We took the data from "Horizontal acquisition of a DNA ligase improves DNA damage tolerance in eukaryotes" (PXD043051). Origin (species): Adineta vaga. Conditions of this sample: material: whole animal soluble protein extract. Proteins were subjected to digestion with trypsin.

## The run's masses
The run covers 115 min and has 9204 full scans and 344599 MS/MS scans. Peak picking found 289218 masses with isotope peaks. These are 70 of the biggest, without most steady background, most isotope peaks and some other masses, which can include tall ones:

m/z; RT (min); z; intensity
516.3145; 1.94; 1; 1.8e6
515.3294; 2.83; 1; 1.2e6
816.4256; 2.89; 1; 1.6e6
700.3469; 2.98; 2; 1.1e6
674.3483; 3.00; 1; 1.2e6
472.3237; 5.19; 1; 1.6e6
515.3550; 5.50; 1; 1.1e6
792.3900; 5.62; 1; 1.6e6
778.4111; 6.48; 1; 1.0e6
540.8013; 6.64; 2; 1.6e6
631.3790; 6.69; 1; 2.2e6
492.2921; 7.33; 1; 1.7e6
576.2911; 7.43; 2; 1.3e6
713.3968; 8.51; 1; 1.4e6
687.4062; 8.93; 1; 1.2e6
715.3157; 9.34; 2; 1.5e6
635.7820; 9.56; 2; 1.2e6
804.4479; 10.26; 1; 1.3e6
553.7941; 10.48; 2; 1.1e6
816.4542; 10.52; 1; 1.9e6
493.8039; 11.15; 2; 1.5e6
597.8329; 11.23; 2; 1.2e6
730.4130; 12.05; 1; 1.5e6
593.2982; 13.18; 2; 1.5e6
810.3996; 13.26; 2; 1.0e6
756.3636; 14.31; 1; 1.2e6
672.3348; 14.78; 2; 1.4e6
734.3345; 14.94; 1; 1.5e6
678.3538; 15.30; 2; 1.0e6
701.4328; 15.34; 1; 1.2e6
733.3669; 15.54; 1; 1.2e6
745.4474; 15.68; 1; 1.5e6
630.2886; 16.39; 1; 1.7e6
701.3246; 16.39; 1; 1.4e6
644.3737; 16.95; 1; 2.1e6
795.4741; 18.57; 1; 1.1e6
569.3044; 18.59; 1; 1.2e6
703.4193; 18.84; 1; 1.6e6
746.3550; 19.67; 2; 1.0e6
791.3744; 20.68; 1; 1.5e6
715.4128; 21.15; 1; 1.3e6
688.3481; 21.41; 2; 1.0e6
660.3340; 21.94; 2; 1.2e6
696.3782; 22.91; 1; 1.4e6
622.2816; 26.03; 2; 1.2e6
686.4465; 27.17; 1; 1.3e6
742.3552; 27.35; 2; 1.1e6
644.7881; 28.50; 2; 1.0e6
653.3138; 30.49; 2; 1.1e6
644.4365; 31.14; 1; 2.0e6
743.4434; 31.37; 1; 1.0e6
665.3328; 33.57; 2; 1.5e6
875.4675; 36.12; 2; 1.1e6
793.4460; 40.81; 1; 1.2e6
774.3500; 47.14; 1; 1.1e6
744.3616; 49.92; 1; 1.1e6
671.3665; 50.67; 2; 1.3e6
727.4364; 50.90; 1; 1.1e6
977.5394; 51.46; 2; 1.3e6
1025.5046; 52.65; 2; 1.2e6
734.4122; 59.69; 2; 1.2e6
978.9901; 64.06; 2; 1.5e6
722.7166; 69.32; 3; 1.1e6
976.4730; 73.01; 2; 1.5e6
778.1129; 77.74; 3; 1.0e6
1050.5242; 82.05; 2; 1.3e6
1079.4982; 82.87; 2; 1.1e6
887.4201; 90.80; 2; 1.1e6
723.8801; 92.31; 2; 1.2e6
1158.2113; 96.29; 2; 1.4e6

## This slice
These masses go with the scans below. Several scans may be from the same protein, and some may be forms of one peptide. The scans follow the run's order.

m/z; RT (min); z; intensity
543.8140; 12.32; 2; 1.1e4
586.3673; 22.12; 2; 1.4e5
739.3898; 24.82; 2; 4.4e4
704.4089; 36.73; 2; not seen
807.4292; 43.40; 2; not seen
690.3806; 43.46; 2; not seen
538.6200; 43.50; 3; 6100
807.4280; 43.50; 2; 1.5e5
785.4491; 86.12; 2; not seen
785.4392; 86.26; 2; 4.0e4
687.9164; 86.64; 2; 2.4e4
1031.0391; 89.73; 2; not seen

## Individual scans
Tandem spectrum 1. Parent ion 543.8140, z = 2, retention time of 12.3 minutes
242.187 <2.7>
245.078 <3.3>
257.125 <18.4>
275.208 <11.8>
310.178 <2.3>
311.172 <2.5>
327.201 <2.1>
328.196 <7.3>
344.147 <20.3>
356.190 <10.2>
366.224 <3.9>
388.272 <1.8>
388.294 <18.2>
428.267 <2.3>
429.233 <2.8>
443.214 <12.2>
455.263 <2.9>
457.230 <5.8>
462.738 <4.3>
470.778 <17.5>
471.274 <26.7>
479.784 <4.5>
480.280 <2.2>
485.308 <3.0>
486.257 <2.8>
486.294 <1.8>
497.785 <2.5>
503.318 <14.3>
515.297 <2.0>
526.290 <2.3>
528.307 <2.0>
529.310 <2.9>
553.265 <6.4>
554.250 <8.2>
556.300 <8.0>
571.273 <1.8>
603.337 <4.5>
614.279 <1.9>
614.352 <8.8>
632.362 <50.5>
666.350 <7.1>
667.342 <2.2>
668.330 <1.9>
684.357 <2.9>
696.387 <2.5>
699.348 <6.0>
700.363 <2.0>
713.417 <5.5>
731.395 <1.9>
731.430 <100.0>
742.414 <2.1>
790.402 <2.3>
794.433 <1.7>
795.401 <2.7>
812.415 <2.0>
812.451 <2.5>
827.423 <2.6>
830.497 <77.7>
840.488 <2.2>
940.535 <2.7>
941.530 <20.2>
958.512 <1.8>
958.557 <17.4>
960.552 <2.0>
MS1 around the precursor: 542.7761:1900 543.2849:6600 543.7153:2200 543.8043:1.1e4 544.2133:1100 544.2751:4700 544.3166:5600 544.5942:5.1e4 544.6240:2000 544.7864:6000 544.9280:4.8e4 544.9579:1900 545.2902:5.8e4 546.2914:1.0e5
Peak labels: 242.187 int. IK | 245.078 int. ED | 257.125 b3 | 275.208 y2 | 327.201 int. QVV | 328.196 a4 | 344.147 int. VED | 356.190 b4 | 366.224 y6(2+) | 388.294 y3 | 443.214 int. VVED | 455.263 b5 | 457.230 int. VEDI | 470.778 y8-H2O(2+) | 471.274 y8-NH3(2+) | 479.784 y8(2+) | 485.308 y4-H2O | 486.257 int. EDIK | 486.294 y4-NH3 | 503.318 y4 | 515.297 y9(2+) | 614.352 y5-H2O | 632.362 y5 | 713.417 y6-H2O | 731.430 y6 | 812.415 b8 | 830.497 y7 | 940.535 y8-H2O | 941.530 y8-NH3 | 958.557 y8
First choice: GAQVVEDIKK (99%)
Source protein: Uncharacterized protein (EDS130_LOCUS33300, A0A815HA81, Adineta ricciae)

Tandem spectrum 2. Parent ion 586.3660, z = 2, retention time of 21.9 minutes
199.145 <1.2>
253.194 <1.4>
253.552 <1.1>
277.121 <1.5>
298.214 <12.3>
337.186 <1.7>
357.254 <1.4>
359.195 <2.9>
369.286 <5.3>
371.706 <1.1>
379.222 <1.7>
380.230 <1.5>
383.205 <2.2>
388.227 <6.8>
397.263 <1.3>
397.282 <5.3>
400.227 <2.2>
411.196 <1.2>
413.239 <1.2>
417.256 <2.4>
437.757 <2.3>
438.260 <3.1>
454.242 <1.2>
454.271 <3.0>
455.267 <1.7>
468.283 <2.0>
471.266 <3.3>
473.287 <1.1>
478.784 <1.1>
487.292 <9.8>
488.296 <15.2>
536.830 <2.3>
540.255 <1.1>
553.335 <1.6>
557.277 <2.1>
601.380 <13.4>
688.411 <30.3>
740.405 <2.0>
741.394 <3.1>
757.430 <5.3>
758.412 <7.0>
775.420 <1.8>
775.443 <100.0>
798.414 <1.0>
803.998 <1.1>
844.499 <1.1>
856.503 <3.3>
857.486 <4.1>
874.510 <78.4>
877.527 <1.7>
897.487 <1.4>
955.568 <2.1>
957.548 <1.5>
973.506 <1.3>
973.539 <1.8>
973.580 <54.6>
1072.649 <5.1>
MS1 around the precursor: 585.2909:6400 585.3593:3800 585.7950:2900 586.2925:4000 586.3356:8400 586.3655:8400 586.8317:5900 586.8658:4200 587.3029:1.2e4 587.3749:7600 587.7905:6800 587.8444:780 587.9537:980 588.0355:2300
Peak labels: 199.145 b2 | 298.214 b3 | 359.195 int. SSLA | 369.286 a4 | 379.222 y7-H2O(2+) | 388.227 y7(2+) | 397.282 b4 | 400.227 y3-NH3 | 417.256 y3 | 437.757 y8(2+) | 471.266 y4-NH3 | 478.784 y9-NH3(2+) | 487.292 y9(2+) | 488.296 y4 | 536.830 y10(2+) | 553.335 b6-H2O | 601.380 y5 | 688.411 y6 | 757.430 y7-H2O | 758.412 y7-NH3 | 775.443 y7 | 856.503 y8-H2O | 857.486 y8-NH3 | 874.510 y8 | 955.568 y9-H2O | 973.580 y9 | 1072.649 y10
First choice: VVVVSSLANKR (99%)
Source protein: Uncharacterized protein (EDS130_LOCUS33300, A0A815HA81, Adineta ricciae)

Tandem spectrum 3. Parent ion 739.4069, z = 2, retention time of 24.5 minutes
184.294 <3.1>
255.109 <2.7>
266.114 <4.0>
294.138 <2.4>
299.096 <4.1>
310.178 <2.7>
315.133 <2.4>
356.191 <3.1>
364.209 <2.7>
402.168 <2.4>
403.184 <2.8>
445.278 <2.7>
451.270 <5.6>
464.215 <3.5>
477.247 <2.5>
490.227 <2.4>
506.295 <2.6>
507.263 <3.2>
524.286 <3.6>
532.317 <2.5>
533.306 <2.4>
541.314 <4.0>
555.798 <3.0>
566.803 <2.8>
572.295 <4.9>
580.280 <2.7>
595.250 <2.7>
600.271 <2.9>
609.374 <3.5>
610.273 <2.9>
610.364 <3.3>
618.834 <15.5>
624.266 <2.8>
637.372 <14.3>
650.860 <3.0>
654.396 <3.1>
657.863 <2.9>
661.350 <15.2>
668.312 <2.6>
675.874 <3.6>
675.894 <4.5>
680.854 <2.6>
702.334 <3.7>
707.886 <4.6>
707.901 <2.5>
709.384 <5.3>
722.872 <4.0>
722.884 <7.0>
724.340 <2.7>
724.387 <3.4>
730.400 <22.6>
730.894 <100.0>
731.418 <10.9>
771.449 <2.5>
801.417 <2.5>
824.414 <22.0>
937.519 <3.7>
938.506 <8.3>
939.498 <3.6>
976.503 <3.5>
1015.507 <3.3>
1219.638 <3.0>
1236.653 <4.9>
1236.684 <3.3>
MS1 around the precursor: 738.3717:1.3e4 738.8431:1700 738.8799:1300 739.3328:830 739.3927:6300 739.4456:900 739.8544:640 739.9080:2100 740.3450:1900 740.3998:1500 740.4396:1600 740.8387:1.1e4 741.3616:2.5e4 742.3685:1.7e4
Peak labels: 356.191 b3 | 445.278 y4 | 524.286 b4-NH3 | 532.317 y5 | 541.314 b4 | 572.295 b9-H2O(2+) | 618.834 y10(2+) | 637.372 b5-NH3 | 654.396 b5 | 661.350 y6 | 730.400 p-H2O(2+) | 730.894 p-NH3(2+) | 824.414 y7 | 1015.507 b8-H2O | 1219.638 y10-NH3 | 1236.653 y10
First choice: QLNK(+57.02)LYESQGIK (75%)
Source protein: Uncharacterized protein (EDS130_LOCUS33300, A0A815HA81, Adineta ricciae), if the peptide is right

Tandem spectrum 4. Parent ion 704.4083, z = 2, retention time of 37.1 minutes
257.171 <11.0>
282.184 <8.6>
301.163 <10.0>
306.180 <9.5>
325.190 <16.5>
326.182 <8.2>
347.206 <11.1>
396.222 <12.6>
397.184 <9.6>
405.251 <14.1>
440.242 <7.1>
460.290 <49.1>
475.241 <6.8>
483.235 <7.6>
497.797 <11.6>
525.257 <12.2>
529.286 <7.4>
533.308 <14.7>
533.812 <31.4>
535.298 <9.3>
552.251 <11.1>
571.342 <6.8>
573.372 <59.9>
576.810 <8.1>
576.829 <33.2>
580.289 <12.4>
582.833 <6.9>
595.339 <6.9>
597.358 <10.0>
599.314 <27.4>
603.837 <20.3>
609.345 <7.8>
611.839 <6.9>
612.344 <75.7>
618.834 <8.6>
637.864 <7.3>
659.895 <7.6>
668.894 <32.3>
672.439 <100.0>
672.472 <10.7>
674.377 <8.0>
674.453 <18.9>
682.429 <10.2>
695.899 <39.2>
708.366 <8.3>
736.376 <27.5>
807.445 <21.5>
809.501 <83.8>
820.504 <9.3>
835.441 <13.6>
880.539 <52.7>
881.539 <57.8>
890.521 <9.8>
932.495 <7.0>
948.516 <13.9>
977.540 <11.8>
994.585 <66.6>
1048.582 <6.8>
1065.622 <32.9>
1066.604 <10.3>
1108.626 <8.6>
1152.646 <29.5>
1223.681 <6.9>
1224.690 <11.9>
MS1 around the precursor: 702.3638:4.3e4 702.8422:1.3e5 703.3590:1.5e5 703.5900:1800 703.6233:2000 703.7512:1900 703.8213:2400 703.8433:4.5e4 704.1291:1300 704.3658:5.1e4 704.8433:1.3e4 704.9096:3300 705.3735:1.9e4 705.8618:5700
Peak labels: 325.190 b4-H2O | 347.206 y3 | 396.222 b5-H2O | 405.251 y7(2+) | 460.290 y4 | 497.797 y9(2+) | 533.308 y10(2+) | 573.372 y5 | 576.829 y11(2+) | 599.314 b7 | 603.837 y12-NH3(2+) | 612.344 y12(2+) | 659.895 y13-H2O(2+) | 668.894 y13(2+) | 672.439 y6 | 695.899 p-NH3(2+) | 736.376 b8 | 807.445 a9 | 809.501 y7 | 835.441 b9 | 880.539 y8 | 881.539 y8+i | 948.516 b10 | 977.540 y9-NH3 | 994.585 y9 | 1048.582 y10-NH3 | 1065.622 y10 | 1152.646 y11 | 1223.681 y12
First choice: ALASANAHVIITAR (99%)
Source protein: Uncharacterized protein (EDS130_LOCUS33300, A0A815HA81, Adineta ricciae)

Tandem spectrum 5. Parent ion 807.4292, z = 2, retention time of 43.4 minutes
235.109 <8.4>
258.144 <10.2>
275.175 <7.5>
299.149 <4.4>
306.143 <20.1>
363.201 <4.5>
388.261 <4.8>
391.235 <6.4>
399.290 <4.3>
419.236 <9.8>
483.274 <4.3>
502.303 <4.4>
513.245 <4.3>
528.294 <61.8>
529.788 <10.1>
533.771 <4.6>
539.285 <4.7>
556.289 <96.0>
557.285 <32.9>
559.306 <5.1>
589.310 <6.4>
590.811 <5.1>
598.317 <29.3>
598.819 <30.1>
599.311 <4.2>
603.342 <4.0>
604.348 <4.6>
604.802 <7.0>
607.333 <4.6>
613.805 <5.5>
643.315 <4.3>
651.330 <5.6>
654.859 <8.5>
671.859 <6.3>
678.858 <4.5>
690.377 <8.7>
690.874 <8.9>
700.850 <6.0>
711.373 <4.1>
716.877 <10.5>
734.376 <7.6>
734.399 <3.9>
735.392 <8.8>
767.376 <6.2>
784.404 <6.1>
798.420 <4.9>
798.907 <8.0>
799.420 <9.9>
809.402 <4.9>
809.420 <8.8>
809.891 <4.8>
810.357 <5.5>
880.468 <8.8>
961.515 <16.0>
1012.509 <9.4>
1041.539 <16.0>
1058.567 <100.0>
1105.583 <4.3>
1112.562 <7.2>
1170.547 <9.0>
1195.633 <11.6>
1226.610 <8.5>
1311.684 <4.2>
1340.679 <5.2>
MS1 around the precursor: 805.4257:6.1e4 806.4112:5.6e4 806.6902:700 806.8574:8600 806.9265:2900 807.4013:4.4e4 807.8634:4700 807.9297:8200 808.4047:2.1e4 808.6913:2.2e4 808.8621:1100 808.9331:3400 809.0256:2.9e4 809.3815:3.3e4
Peak labels: 235.109 b2 | 258.144 y2-NH3 | 275.175 y2 | 306.143 b3 | 388.261 y3 | 391.235 a4 | 419.236 b4 | 502.303 y4 | 528.294 a5 | 529.788 y10(2+) | 556.289 b5 | 589.310 y11-H2O(2+) | 598.317 y11(2+) | 598.819 y11(2+)+i | 603.342 y5 | 604.802 b12-H2O(2+) | 613.805 b12(2+) | 654.859 y12(2+) | 690.377 y13(2+) | 690.874 y13(2+)+i | 734.376 y6 | 767.376 b8 | 798.420 p-H2O(2+) | 798.907 p-NH3(2+) | 880.468 b9 | 961.515 y9 | 1041.539 y10-NH3 | 1058.567 y10 | 1112.562 b11 | 1195.633 y11 | 1226.610 b12
First choice: AYALHPGGIMTNLQK (99%)
Source protein: Uncharacterized protein (EDS130_LOCUS33300, A0A815HA81, Adineta ricciae)

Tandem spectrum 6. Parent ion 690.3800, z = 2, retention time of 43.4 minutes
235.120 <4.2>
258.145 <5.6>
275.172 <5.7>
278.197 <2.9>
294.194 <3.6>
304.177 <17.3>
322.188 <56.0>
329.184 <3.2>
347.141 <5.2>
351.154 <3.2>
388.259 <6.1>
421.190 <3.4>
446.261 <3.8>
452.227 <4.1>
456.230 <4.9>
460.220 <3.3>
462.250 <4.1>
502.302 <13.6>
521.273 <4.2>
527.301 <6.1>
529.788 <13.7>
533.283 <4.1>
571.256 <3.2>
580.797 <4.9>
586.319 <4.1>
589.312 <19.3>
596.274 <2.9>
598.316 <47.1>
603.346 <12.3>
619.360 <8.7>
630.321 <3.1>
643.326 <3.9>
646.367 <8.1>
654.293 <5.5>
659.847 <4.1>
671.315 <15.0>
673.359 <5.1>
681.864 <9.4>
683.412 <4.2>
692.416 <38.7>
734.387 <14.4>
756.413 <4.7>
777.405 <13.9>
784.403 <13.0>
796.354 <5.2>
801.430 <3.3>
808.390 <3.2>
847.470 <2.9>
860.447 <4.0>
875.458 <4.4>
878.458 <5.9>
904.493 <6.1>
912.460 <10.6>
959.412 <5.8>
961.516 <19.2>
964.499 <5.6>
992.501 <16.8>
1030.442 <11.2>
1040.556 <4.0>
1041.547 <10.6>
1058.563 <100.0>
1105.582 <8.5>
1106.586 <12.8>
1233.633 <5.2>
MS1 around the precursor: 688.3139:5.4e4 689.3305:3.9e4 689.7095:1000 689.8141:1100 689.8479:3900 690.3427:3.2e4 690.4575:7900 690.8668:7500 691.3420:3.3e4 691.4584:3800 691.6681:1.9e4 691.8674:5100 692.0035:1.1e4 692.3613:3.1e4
Relative to scan 5, the neutral mass is about 234.10 Da lighter. Recurring here: scan 5's y3, y4, y5, y6, y9, y10, y10(2+) and y11(2+). Shifted by that mass: scan 5's b5 to 322.188 (b3 here), b8 to 533.283 (b6 here), b9 to 646.367 (b7 here), b11 to 878.458 (b9 here), b12 to 992.501 (b10 here).
Peak labels: 235.120 int. HP | 258.145 y2-NH3 | 275.172 y2 | 294.194 a3 | 304.177 b3-H2O | 322.188 b3 | 329.184 int. TNL | 347.141 int. MTN | 388.259 y3 | 456.230 int. PGGIM | 460.220 int. IMTN | 502.302 y4 | 521.273 y10-NH3(2+) | 529.788 y10(2+) | 533.283 b6 | 586.319 y5-NH3 | 589.312 y11-H2O(2+) | 598.316 y11(2+) | 603.346 y5 | 646.367 b7 | 681.864 p-NH3(2+) | 734.387 y6 | 777.405 b8 | 847.470 y7 | 860.447 b9-H2O | 878.458 b9 | 904.493 y8 | 961.516 y9 | 964.499 a10 | 992.501 b10 | 1040.556 y10-H2O | 1041.547 y10-NH3 | 1058.563 y10 | 1105.582 b11 | 1233.633 b12
First choice: ALHPGGIMTNLQK (99%)
Source protein: Uncharacterized protein (EDS130_LOCUS33300, A0A815HA81, Adineta ricciae)

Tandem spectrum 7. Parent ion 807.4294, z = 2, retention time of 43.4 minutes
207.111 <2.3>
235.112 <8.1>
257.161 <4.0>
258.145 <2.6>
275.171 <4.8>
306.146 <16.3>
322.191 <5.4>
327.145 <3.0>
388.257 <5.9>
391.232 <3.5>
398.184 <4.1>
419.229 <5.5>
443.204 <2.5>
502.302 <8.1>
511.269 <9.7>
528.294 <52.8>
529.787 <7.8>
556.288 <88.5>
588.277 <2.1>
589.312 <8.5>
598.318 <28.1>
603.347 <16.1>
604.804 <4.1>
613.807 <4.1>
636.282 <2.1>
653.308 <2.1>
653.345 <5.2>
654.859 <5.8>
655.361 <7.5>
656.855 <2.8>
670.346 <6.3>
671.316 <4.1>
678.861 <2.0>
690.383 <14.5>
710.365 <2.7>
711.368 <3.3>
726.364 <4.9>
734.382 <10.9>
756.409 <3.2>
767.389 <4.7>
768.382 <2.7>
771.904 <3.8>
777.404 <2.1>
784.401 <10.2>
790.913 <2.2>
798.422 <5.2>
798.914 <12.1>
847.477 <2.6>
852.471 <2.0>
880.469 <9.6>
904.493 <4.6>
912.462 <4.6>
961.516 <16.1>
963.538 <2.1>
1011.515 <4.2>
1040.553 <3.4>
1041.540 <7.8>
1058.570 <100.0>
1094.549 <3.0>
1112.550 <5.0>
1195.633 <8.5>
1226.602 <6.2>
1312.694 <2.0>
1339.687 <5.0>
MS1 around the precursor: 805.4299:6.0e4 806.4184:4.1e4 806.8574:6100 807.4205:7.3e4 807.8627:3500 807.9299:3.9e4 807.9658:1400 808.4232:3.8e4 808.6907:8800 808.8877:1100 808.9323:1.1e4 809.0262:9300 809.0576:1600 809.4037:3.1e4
Same precursor as scan 5 and at about the same time. Recurring here: scan 5's y6, y9, y10, y10(2+), y11, y11(2+), y12(2+) and y13(2+).
Peak labels: 207.111 a2 | 235.112 b2 | 257.161 y2-H2O | 258.145 y2-NH3 | 275.171 y2 | 306.146 b3 | 388.257 y3 | 391.232 a4 | 419.229 b4 | 502.302 y4 | 528.294 a5 | 529.787 y10(2+) | 556.288 b5 | 589.312 y11-H2O(2+) | 598.318 y11(2+) | 603.347 y5 | 604.804 b12-H2O(2+) | 613.807 b12(2+) | 653.345 b6 | 654.859 y12(2+) | 655.361 y12(2+)+i | 670.346 b13(2+) | 690.383 y13(2+) | 710.365 b7 | 734.382 y6 | 767.389 b8 | 771.904 y14(2+) | 798.422 p-H2O(2+) | 798.914 p-NH3(2+) | 847.477 y7 | 852.471 a9 | 880.469 b9 | 904.493 y8 | 961.516 y9 | 1011.515 b10 | 1040.553 y10-H2O | 1041.540 y10-NH3 | 1058.570 y10 | 1094.549 b11-H2O | 1112.550 b11 | 1195.633 y11 | 1226.602 b12 | 1339.687 b13
First choice: AYALHPGGIMTNLQK (99%)
Source protein: Uncharacterized protein (EDS130_LOCUS33300, A0A815HA81, Adineta ricciae)

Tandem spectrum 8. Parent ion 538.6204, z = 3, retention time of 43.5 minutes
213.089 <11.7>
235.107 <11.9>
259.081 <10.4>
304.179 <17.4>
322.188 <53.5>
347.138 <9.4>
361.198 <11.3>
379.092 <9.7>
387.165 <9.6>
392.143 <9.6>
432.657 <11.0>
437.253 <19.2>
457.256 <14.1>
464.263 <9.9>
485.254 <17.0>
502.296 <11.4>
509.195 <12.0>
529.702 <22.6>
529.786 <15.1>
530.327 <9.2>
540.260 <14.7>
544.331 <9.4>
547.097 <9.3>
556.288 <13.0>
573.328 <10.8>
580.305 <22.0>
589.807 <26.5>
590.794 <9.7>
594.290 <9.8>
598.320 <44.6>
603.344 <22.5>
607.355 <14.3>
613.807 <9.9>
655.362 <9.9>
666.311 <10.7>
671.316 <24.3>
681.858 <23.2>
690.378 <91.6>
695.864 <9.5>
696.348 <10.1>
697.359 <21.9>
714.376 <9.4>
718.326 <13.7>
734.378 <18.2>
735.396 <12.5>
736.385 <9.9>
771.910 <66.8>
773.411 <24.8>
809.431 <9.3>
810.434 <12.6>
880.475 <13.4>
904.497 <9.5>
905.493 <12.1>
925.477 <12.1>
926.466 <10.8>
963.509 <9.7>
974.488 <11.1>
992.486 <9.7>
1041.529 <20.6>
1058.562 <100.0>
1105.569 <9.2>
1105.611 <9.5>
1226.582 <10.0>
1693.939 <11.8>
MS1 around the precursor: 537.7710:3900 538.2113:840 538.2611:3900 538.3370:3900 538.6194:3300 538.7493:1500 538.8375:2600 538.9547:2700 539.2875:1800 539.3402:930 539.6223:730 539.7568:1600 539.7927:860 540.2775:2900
Same neutral mass as scan 5, at another charge and at about the same time. The peaks in common include scan 5's b12(2+), y4, y5, y6, y10, y10(2+), y11(2+) and y13(2+).
Peak labels: 235.107 b2 | 322.188 int. ALH | 347.138 int. MTN | 502.296 y4 | 529.786 y10(2+) | 556.288 b5 | 589.807 y11-NH3(2+) | 598.320 y11(2+) | 603.344 y5 | 613.807 b12(2+) | 681.858 y13-NH3(2+) | 690.378 y13(2+) | 734.378 y6 | 771.910 y14(2+) | 880.475 b9 | 904.497 y8 | 1041.529 y10-NH3 | 1058.562 y10 | 1226.582 b12
First choice: AYALHPGGIMTNLQK (99%)
Source protein: Uncharacterized protein (EDS130_LOCUS33300, A0A815HA81, Adineta ricciae)

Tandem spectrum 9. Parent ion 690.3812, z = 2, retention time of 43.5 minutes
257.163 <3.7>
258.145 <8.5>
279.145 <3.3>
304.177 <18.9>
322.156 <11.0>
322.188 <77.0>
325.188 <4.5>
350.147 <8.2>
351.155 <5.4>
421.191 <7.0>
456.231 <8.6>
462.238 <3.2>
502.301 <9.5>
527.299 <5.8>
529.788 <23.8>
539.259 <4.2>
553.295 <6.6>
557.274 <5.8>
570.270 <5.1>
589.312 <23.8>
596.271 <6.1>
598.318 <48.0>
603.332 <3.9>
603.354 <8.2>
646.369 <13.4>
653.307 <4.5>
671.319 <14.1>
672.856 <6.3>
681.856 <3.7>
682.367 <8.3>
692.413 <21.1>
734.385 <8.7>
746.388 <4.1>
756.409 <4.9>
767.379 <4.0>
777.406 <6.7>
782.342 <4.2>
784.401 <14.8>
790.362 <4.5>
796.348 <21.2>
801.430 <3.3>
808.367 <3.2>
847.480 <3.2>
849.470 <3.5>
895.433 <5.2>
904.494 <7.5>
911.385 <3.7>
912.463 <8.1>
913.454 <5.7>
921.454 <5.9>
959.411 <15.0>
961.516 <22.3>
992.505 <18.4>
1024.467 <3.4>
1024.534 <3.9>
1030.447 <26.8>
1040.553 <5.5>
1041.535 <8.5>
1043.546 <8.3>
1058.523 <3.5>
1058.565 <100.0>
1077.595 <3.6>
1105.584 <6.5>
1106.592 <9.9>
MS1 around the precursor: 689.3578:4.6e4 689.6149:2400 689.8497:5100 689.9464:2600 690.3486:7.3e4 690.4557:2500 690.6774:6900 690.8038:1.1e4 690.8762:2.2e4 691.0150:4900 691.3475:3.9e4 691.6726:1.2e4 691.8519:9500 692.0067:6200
Same precursor as scan 6 and at about the same time. Shared peaks include scan 6's y4, y6, y7, y8, y9, y10, y10(2+) and y11(2+).
Peak labels: 257.163 y2-H2O | 258.145 y2-NH3 | 304.177 b3-H2O | 322.188 b3 | 325.188 int. PGGI | 456.231 int. PGGIM | 502.301 y4 | 529.788 y10(2+) | 553.295 b11(2+) | 557.274 int. PGGIMT | 589.312 y11-H2O(2+) | 598.318 y11(2+) | 646.369 b7 | 734.385 y6 | 777.406 b8 | 847.480 y7 | 904.494 y8 | 961.516 y9 | 992.505 b10 | 1040.553 y10-H2O | 1041.535 y10-NH3 | 1058.565 y10 | 1077.595 a11 | 1105.584 b11
First choice: ALHPGGIMTNLQK (99%)
Source protein: Uncharacterized protein (EDS130_LOCUS33300, A0A815HA81, Adineta ricciae)

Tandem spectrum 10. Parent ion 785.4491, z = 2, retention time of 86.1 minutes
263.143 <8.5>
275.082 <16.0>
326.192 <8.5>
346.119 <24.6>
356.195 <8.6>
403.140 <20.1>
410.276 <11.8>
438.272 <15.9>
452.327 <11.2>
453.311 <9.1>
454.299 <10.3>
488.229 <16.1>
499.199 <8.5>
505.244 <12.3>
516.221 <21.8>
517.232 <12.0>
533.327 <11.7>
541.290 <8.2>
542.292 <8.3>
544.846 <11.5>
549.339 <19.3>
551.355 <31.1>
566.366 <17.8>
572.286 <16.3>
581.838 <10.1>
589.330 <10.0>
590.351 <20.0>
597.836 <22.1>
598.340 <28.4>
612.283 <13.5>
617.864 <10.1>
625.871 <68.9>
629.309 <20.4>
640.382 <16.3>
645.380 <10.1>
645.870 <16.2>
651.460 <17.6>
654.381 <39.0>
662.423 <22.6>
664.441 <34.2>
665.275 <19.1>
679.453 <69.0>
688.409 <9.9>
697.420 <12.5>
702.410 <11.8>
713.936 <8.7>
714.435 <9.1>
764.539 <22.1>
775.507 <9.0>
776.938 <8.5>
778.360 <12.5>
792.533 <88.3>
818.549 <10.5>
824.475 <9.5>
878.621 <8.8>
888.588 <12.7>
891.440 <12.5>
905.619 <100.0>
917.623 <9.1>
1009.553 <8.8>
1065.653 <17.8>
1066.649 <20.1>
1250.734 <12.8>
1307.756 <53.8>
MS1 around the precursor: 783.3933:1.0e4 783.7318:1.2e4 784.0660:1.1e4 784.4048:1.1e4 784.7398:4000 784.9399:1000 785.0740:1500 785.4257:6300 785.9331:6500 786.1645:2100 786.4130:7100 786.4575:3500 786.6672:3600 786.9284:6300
Peak labels: 263.143 y2 | 275.082 int. C(+57.02)N | 346.119 int. C(+57.02)NA | 356.195 int. NAGI | 403.140 int. C(+57.02)NAG | 438.272 int. LPIN | 452.327 b4 | 453.311 b8(2+) | 505.244 y5 | 533.327 b9(2+) | 549.339 b5-NH3 | 551.355 int. PINIL | 566.366 b5 | 581.838 b10-NH3(2+) | 590.351 b10(2+) | 625.871 b11(2+) | 645.380 b12-H2O(2+) | 645.870 b12-NH3(2+) | 651.460 a6 | 654.381 b12(2+) | 662.423 b6-NH3 | 664.441 int. PINILI | 665.275 y6 | 679.453 b6 | 702.410 b13-NH3(2+) | 764.539 a7 | 775.507 b7-NH3 | 776.938 p-NH3(2+) | 778.360 y7 | 792.533 b7 | 888.588 b8-NH3 | 891.440 y8 | 905.619 b8 | 1065.653 b9 | 1066.649 b9+i | 1250.734 b11 | 1307.756 b12
First choice: KLPINILIC(+57.02)NAGIM (99%)
Source protein: Uncharacterized protein (EDS130_LOCUS33300, A0A815HA81, Adineta ricciae)

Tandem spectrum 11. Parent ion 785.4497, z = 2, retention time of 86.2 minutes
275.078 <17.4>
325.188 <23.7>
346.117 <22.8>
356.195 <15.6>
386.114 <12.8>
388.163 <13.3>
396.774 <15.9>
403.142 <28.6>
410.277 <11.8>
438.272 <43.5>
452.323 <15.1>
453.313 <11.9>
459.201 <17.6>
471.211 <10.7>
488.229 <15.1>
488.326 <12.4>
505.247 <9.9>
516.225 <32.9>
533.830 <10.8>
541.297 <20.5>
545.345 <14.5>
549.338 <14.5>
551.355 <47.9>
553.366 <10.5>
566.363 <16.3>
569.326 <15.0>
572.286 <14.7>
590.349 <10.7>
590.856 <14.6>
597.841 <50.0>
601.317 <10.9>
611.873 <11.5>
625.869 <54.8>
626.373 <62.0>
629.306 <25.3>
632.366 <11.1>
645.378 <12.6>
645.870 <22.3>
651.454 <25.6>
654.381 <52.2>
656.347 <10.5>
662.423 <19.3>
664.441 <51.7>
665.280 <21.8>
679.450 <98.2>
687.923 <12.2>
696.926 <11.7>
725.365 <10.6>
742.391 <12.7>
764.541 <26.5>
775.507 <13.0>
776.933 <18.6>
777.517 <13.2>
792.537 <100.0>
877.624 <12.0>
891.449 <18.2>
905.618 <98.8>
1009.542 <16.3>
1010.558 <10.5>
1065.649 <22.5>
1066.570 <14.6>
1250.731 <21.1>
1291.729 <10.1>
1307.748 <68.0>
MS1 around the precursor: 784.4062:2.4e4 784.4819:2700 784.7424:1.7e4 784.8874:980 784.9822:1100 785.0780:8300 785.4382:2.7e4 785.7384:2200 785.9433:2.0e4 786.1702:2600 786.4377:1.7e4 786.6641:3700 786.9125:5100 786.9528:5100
Same precursor as scan 10 and at about the same time. Recurring here: that scan's b10(2+), b11, b11(2+), b12, b12(2+), y5, y6 and y8.
Peak labels: 325.188 int. PIN | 346.117 int. C(+57.02)NA | 356.195 int. NAGI | 388.163 int. IC(+57.02)N | 396.774 b7(2+) | 403.142 int. C(+57.02)NAG | 438.272 int. LPIN | 452.323 b4 | 453.313 b8(2+) | 459.201 int. IC(+57.02)NA | 505.247 y5 | 549.338 b5-NH3 | 551.355 int. PINIL | 566.363 b5 | 590.349 b10(2+) | 590.856 b10(2+)+i | 625.869 b11(2+) | 626.373 b11(2+)+i | 645.378 b12-H2O(2+) | 645.870 b12-NH3(2+) | 651.454 a6 | 654.381 b12(2+) | 662.423 b6-NH3 | 664.441 int. PINILI | 665.280 y6 | 679.450 b6 | 764.541 a7 | 775.507 b7-NH3 | 776.933 p-NH3(2+) | 792.537 b7 | 877.624 a8 | 891.449 y8 | 905.618 b8 | 1065.649 b9 | 1250.731 b11 | 1307.748 b12
First choice: KLPINILIC(+57.02)NAGIM (99%)
Source protein: Uncharacterized protein (EDS130_LOCUS33300, A0A815HA81, Adineta ricciae)

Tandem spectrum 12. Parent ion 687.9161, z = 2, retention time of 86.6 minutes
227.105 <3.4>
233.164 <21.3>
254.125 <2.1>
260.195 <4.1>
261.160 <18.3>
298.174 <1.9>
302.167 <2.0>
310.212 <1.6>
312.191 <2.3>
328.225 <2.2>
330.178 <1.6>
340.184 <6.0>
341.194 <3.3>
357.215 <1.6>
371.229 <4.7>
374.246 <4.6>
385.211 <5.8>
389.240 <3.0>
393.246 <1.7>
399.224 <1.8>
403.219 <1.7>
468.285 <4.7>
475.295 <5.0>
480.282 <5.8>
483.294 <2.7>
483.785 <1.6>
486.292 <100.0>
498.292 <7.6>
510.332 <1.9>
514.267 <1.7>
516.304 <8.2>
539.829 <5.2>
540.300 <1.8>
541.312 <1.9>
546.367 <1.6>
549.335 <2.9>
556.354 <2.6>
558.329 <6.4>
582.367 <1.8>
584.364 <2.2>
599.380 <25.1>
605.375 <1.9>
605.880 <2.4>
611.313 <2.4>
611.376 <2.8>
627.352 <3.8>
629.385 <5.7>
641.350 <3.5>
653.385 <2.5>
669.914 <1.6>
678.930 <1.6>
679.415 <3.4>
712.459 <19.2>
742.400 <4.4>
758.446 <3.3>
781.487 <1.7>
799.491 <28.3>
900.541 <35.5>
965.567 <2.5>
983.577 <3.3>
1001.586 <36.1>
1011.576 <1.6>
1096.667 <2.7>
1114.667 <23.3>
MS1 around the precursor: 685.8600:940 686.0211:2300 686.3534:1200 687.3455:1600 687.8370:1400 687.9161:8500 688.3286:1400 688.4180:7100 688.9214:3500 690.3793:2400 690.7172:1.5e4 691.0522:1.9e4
Peak labels: 227.105 int. PE | 233.164 a2 | 260.195 y2 | 261.160 b2 | 310.212 int. LLT-H2O | 328.225 int. LLT | 340.184 int. IPE | 371.229 y3-H2O | 374.246 b3 | 389.240 y3 | 403.219 int. LTTS | 468.285 y4-H2O | 475.295 b4 | 486.292 y4 | 549.335 y10-NH3(2+) | 558.329 b5-H2O | 599.380 y5 | 605.375 y11-H2O(2+) | 605.880 y11-H2O(2+)+i | 712.459 y6 | 758.446 b7-H2O | 781.487 y7-H2O | 799.491 y7 | 900.541 y8 | 983.577 y9-H2O | 1001.586 y9 | 1096.667 y10-H2O | 1114.667 y10
First choice: FLLTTSLIPELK (99%)
Source protein: Uncharacterized protein (EDS130_LOCUS33300, A0A815HA81, Adineta ricciae)

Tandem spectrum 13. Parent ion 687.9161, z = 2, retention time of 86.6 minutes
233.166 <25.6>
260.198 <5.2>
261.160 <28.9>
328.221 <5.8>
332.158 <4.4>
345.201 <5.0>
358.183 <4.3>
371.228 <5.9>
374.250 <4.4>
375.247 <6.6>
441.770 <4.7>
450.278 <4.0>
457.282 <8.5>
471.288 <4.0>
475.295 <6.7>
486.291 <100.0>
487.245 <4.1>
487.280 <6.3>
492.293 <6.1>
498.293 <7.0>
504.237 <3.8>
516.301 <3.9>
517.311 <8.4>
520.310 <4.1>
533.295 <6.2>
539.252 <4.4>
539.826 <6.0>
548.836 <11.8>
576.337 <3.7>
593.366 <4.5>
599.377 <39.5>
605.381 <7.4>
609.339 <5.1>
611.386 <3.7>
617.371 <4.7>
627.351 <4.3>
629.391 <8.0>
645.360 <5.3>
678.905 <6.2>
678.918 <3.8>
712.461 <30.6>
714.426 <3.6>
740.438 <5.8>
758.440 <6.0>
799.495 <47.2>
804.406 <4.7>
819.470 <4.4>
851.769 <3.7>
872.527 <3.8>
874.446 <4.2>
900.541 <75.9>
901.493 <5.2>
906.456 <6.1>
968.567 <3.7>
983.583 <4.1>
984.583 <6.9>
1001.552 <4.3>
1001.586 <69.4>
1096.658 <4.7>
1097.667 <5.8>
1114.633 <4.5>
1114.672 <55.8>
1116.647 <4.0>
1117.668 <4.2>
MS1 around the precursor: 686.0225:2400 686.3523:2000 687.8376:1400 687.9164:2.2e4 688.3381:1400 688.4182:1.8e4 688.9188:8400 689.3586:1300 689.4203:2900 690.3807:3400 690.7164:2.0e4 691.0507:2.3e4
The same precursor as scan 12 and at about the same time. Shared peaks include scan 12's y2, y4, y5, y6, y7, y8, y9 and y10.
Peak labels: 233.166 a2 | 260.198 y2 | 261.160 b2 | 328.221 int. LLT | 371.228 y3-H2O | 374.250 b3 | 441.770 y8-H2O(2+) | 457.282 b4-H2O | 475.295 b4 | 486.291 y4 | 492.293 y9-H2O(2+) | 548.836 y10-H2O(2+) | 576.337 b5 | 599.377 y5 | 605.381 y11-H2O(2+) | 645.360 b6-H2O | 678.905 p-H2O(2+) | 712.461 y6 | 758.440 b7-H2O | 799.495 y7 | 900.541 y8 | 983.583 y9-H2O | 1001.586 y9 | 1096.658 y10-H2O | 1097.667 y10-H2O+i | 1114.672 y10
First choice: FLLTTSLIPELK (99%)
Source protein: Uncharacterized protein (EDS130_LOCUS33300, A0A815HA81, Adineta ricciae)

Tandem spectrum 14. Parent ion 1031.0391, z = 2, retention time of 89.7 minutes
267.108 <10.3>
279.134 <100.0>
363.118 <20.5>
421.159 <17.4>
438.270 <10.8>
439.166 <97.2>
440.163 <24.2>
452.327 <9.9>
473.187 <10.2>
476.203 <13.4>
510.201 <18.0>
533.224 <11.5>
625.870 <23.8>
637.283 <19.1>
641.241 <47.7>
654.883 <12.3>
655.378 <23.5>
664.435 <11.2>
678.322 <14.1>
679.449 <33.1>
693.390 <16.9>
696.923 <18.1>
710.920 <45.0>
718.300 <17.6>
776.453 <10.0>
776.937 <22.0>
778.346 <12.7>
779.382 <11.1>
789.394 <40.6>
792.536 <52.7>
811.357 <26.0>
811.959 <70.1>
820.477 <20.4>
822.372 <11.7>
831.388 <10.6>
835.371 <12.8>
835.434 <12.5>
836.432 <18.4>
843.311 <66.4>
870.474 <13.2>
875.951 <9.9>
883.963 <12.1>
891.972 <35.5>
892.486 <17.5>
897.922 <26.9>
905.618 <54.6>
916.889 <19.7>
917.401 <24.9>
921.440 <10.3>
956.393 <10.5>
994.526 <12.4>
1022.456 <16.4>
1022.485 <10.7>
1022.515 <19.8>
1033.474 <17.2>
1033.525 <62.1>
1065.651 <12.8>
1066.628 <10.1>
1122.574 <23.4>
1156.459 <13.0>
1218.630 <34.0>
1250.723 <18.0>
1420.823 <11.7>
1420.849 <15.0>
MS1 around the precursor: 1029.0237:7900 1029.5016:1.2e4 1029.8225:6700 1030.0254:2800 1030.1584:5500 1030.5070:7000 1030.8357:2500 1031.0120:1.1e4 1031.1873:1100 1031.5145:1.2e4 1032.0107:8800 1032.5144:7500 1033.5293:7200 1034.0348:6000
Compared with scan 11, this peptide measures about 491.18 Da heavier. Recurring here: scan 11's b4, b6, b7, b8, b9, b11 and b11(2+). Moved by the same mass: scan 11's y6 to 1156.459 (y10 here).
Peak labels: 279.134 y2 | 363.118 int. MAC(+57.02) | 438.270 int. LPIN | 439.166 y3 | 452.327 b4 | 476.203 int. IMAC(+57.02) | 510.201 y4 | 625.870 b11(2+) | 641.241 y5 | 664.435 int. PINILI | 679.449 b6 | 710.920 b13(2+) | 792.536 b7 | 811.357 y7 | 811.959 b15(2+) | 891.972 b16(2+) | 905.618 b8 | 1022.515 p-NH3(2+) | 1065.651 b9 | 1156.459 y10 | 1250.723 b11 | 1420.823 b13
First choice: KLPINILIC(+57.02)NAGIMAC(+57.02)PY (99%)
Source protein: Uncharacterized protein (EDS130_LOCUS33300, A0A815HA81, Adineta ricciae)

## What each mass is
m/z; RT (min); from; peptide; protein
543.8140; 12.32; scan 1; GAQVVEDIKK; Uncharacterized protein (A0A815HA81)
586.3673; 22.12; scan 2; VVVVSSLANKR; Uncharacterized protein (A0A815HA81)
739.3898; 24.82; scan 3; QLNK(+57.02)LYESQGIK (uncertain); Uncharacterized protein (A0A815HA81), if the peptide is right
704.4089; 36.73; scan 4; ALASANAHVIITAR; Uncharacterized protein (A0A815HA81)
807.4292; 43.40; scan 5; AYALHPGGIMTNLQK; Uncharacterized protein (A0A815HA81)
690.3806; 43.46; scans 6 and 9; ALHPGGIMTNLQK; Uncharacterized protein (A0A815HA81)
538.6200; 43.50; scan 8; AYALHPGGIMTNLQK; Uncharacterized protein (A0A815HA81)
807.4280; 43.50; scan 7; AYALHPGGIMTNLQK; Uncharacterized protein (A0A815HA81)
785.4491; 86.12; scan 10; KLPINILIC(+57.02)NAGIM; Uncharacterized protein (A0A815HA81)
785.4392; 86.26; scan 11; KLPINILIC(+57.02)NAGIM; Uncharacterized protein (A0A815HA81)
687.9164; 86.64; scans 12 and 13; FLLTTSLIPELK; Uncharacterized protein (A0A815HA81)
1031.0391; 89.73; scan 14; KLPINILIC(+57.02)NAGIMAC(+57.02)PY; Uncharacterized protein (A0A815HA81)

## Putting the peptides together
- Scans 1, 2, 4, 5, 6, 7, 8, 9, 10, 11, 12, 13 and 14: 8 peptides of Uncharacterized protein (EDS130_LOCUS33300, A0A815HA81, Adineta ricciae). These scans cover residues 44-57, 62-71, 102-119, 138-149, 156-166 and 211-225 of its 317 residues. Scan 3 may belong here too.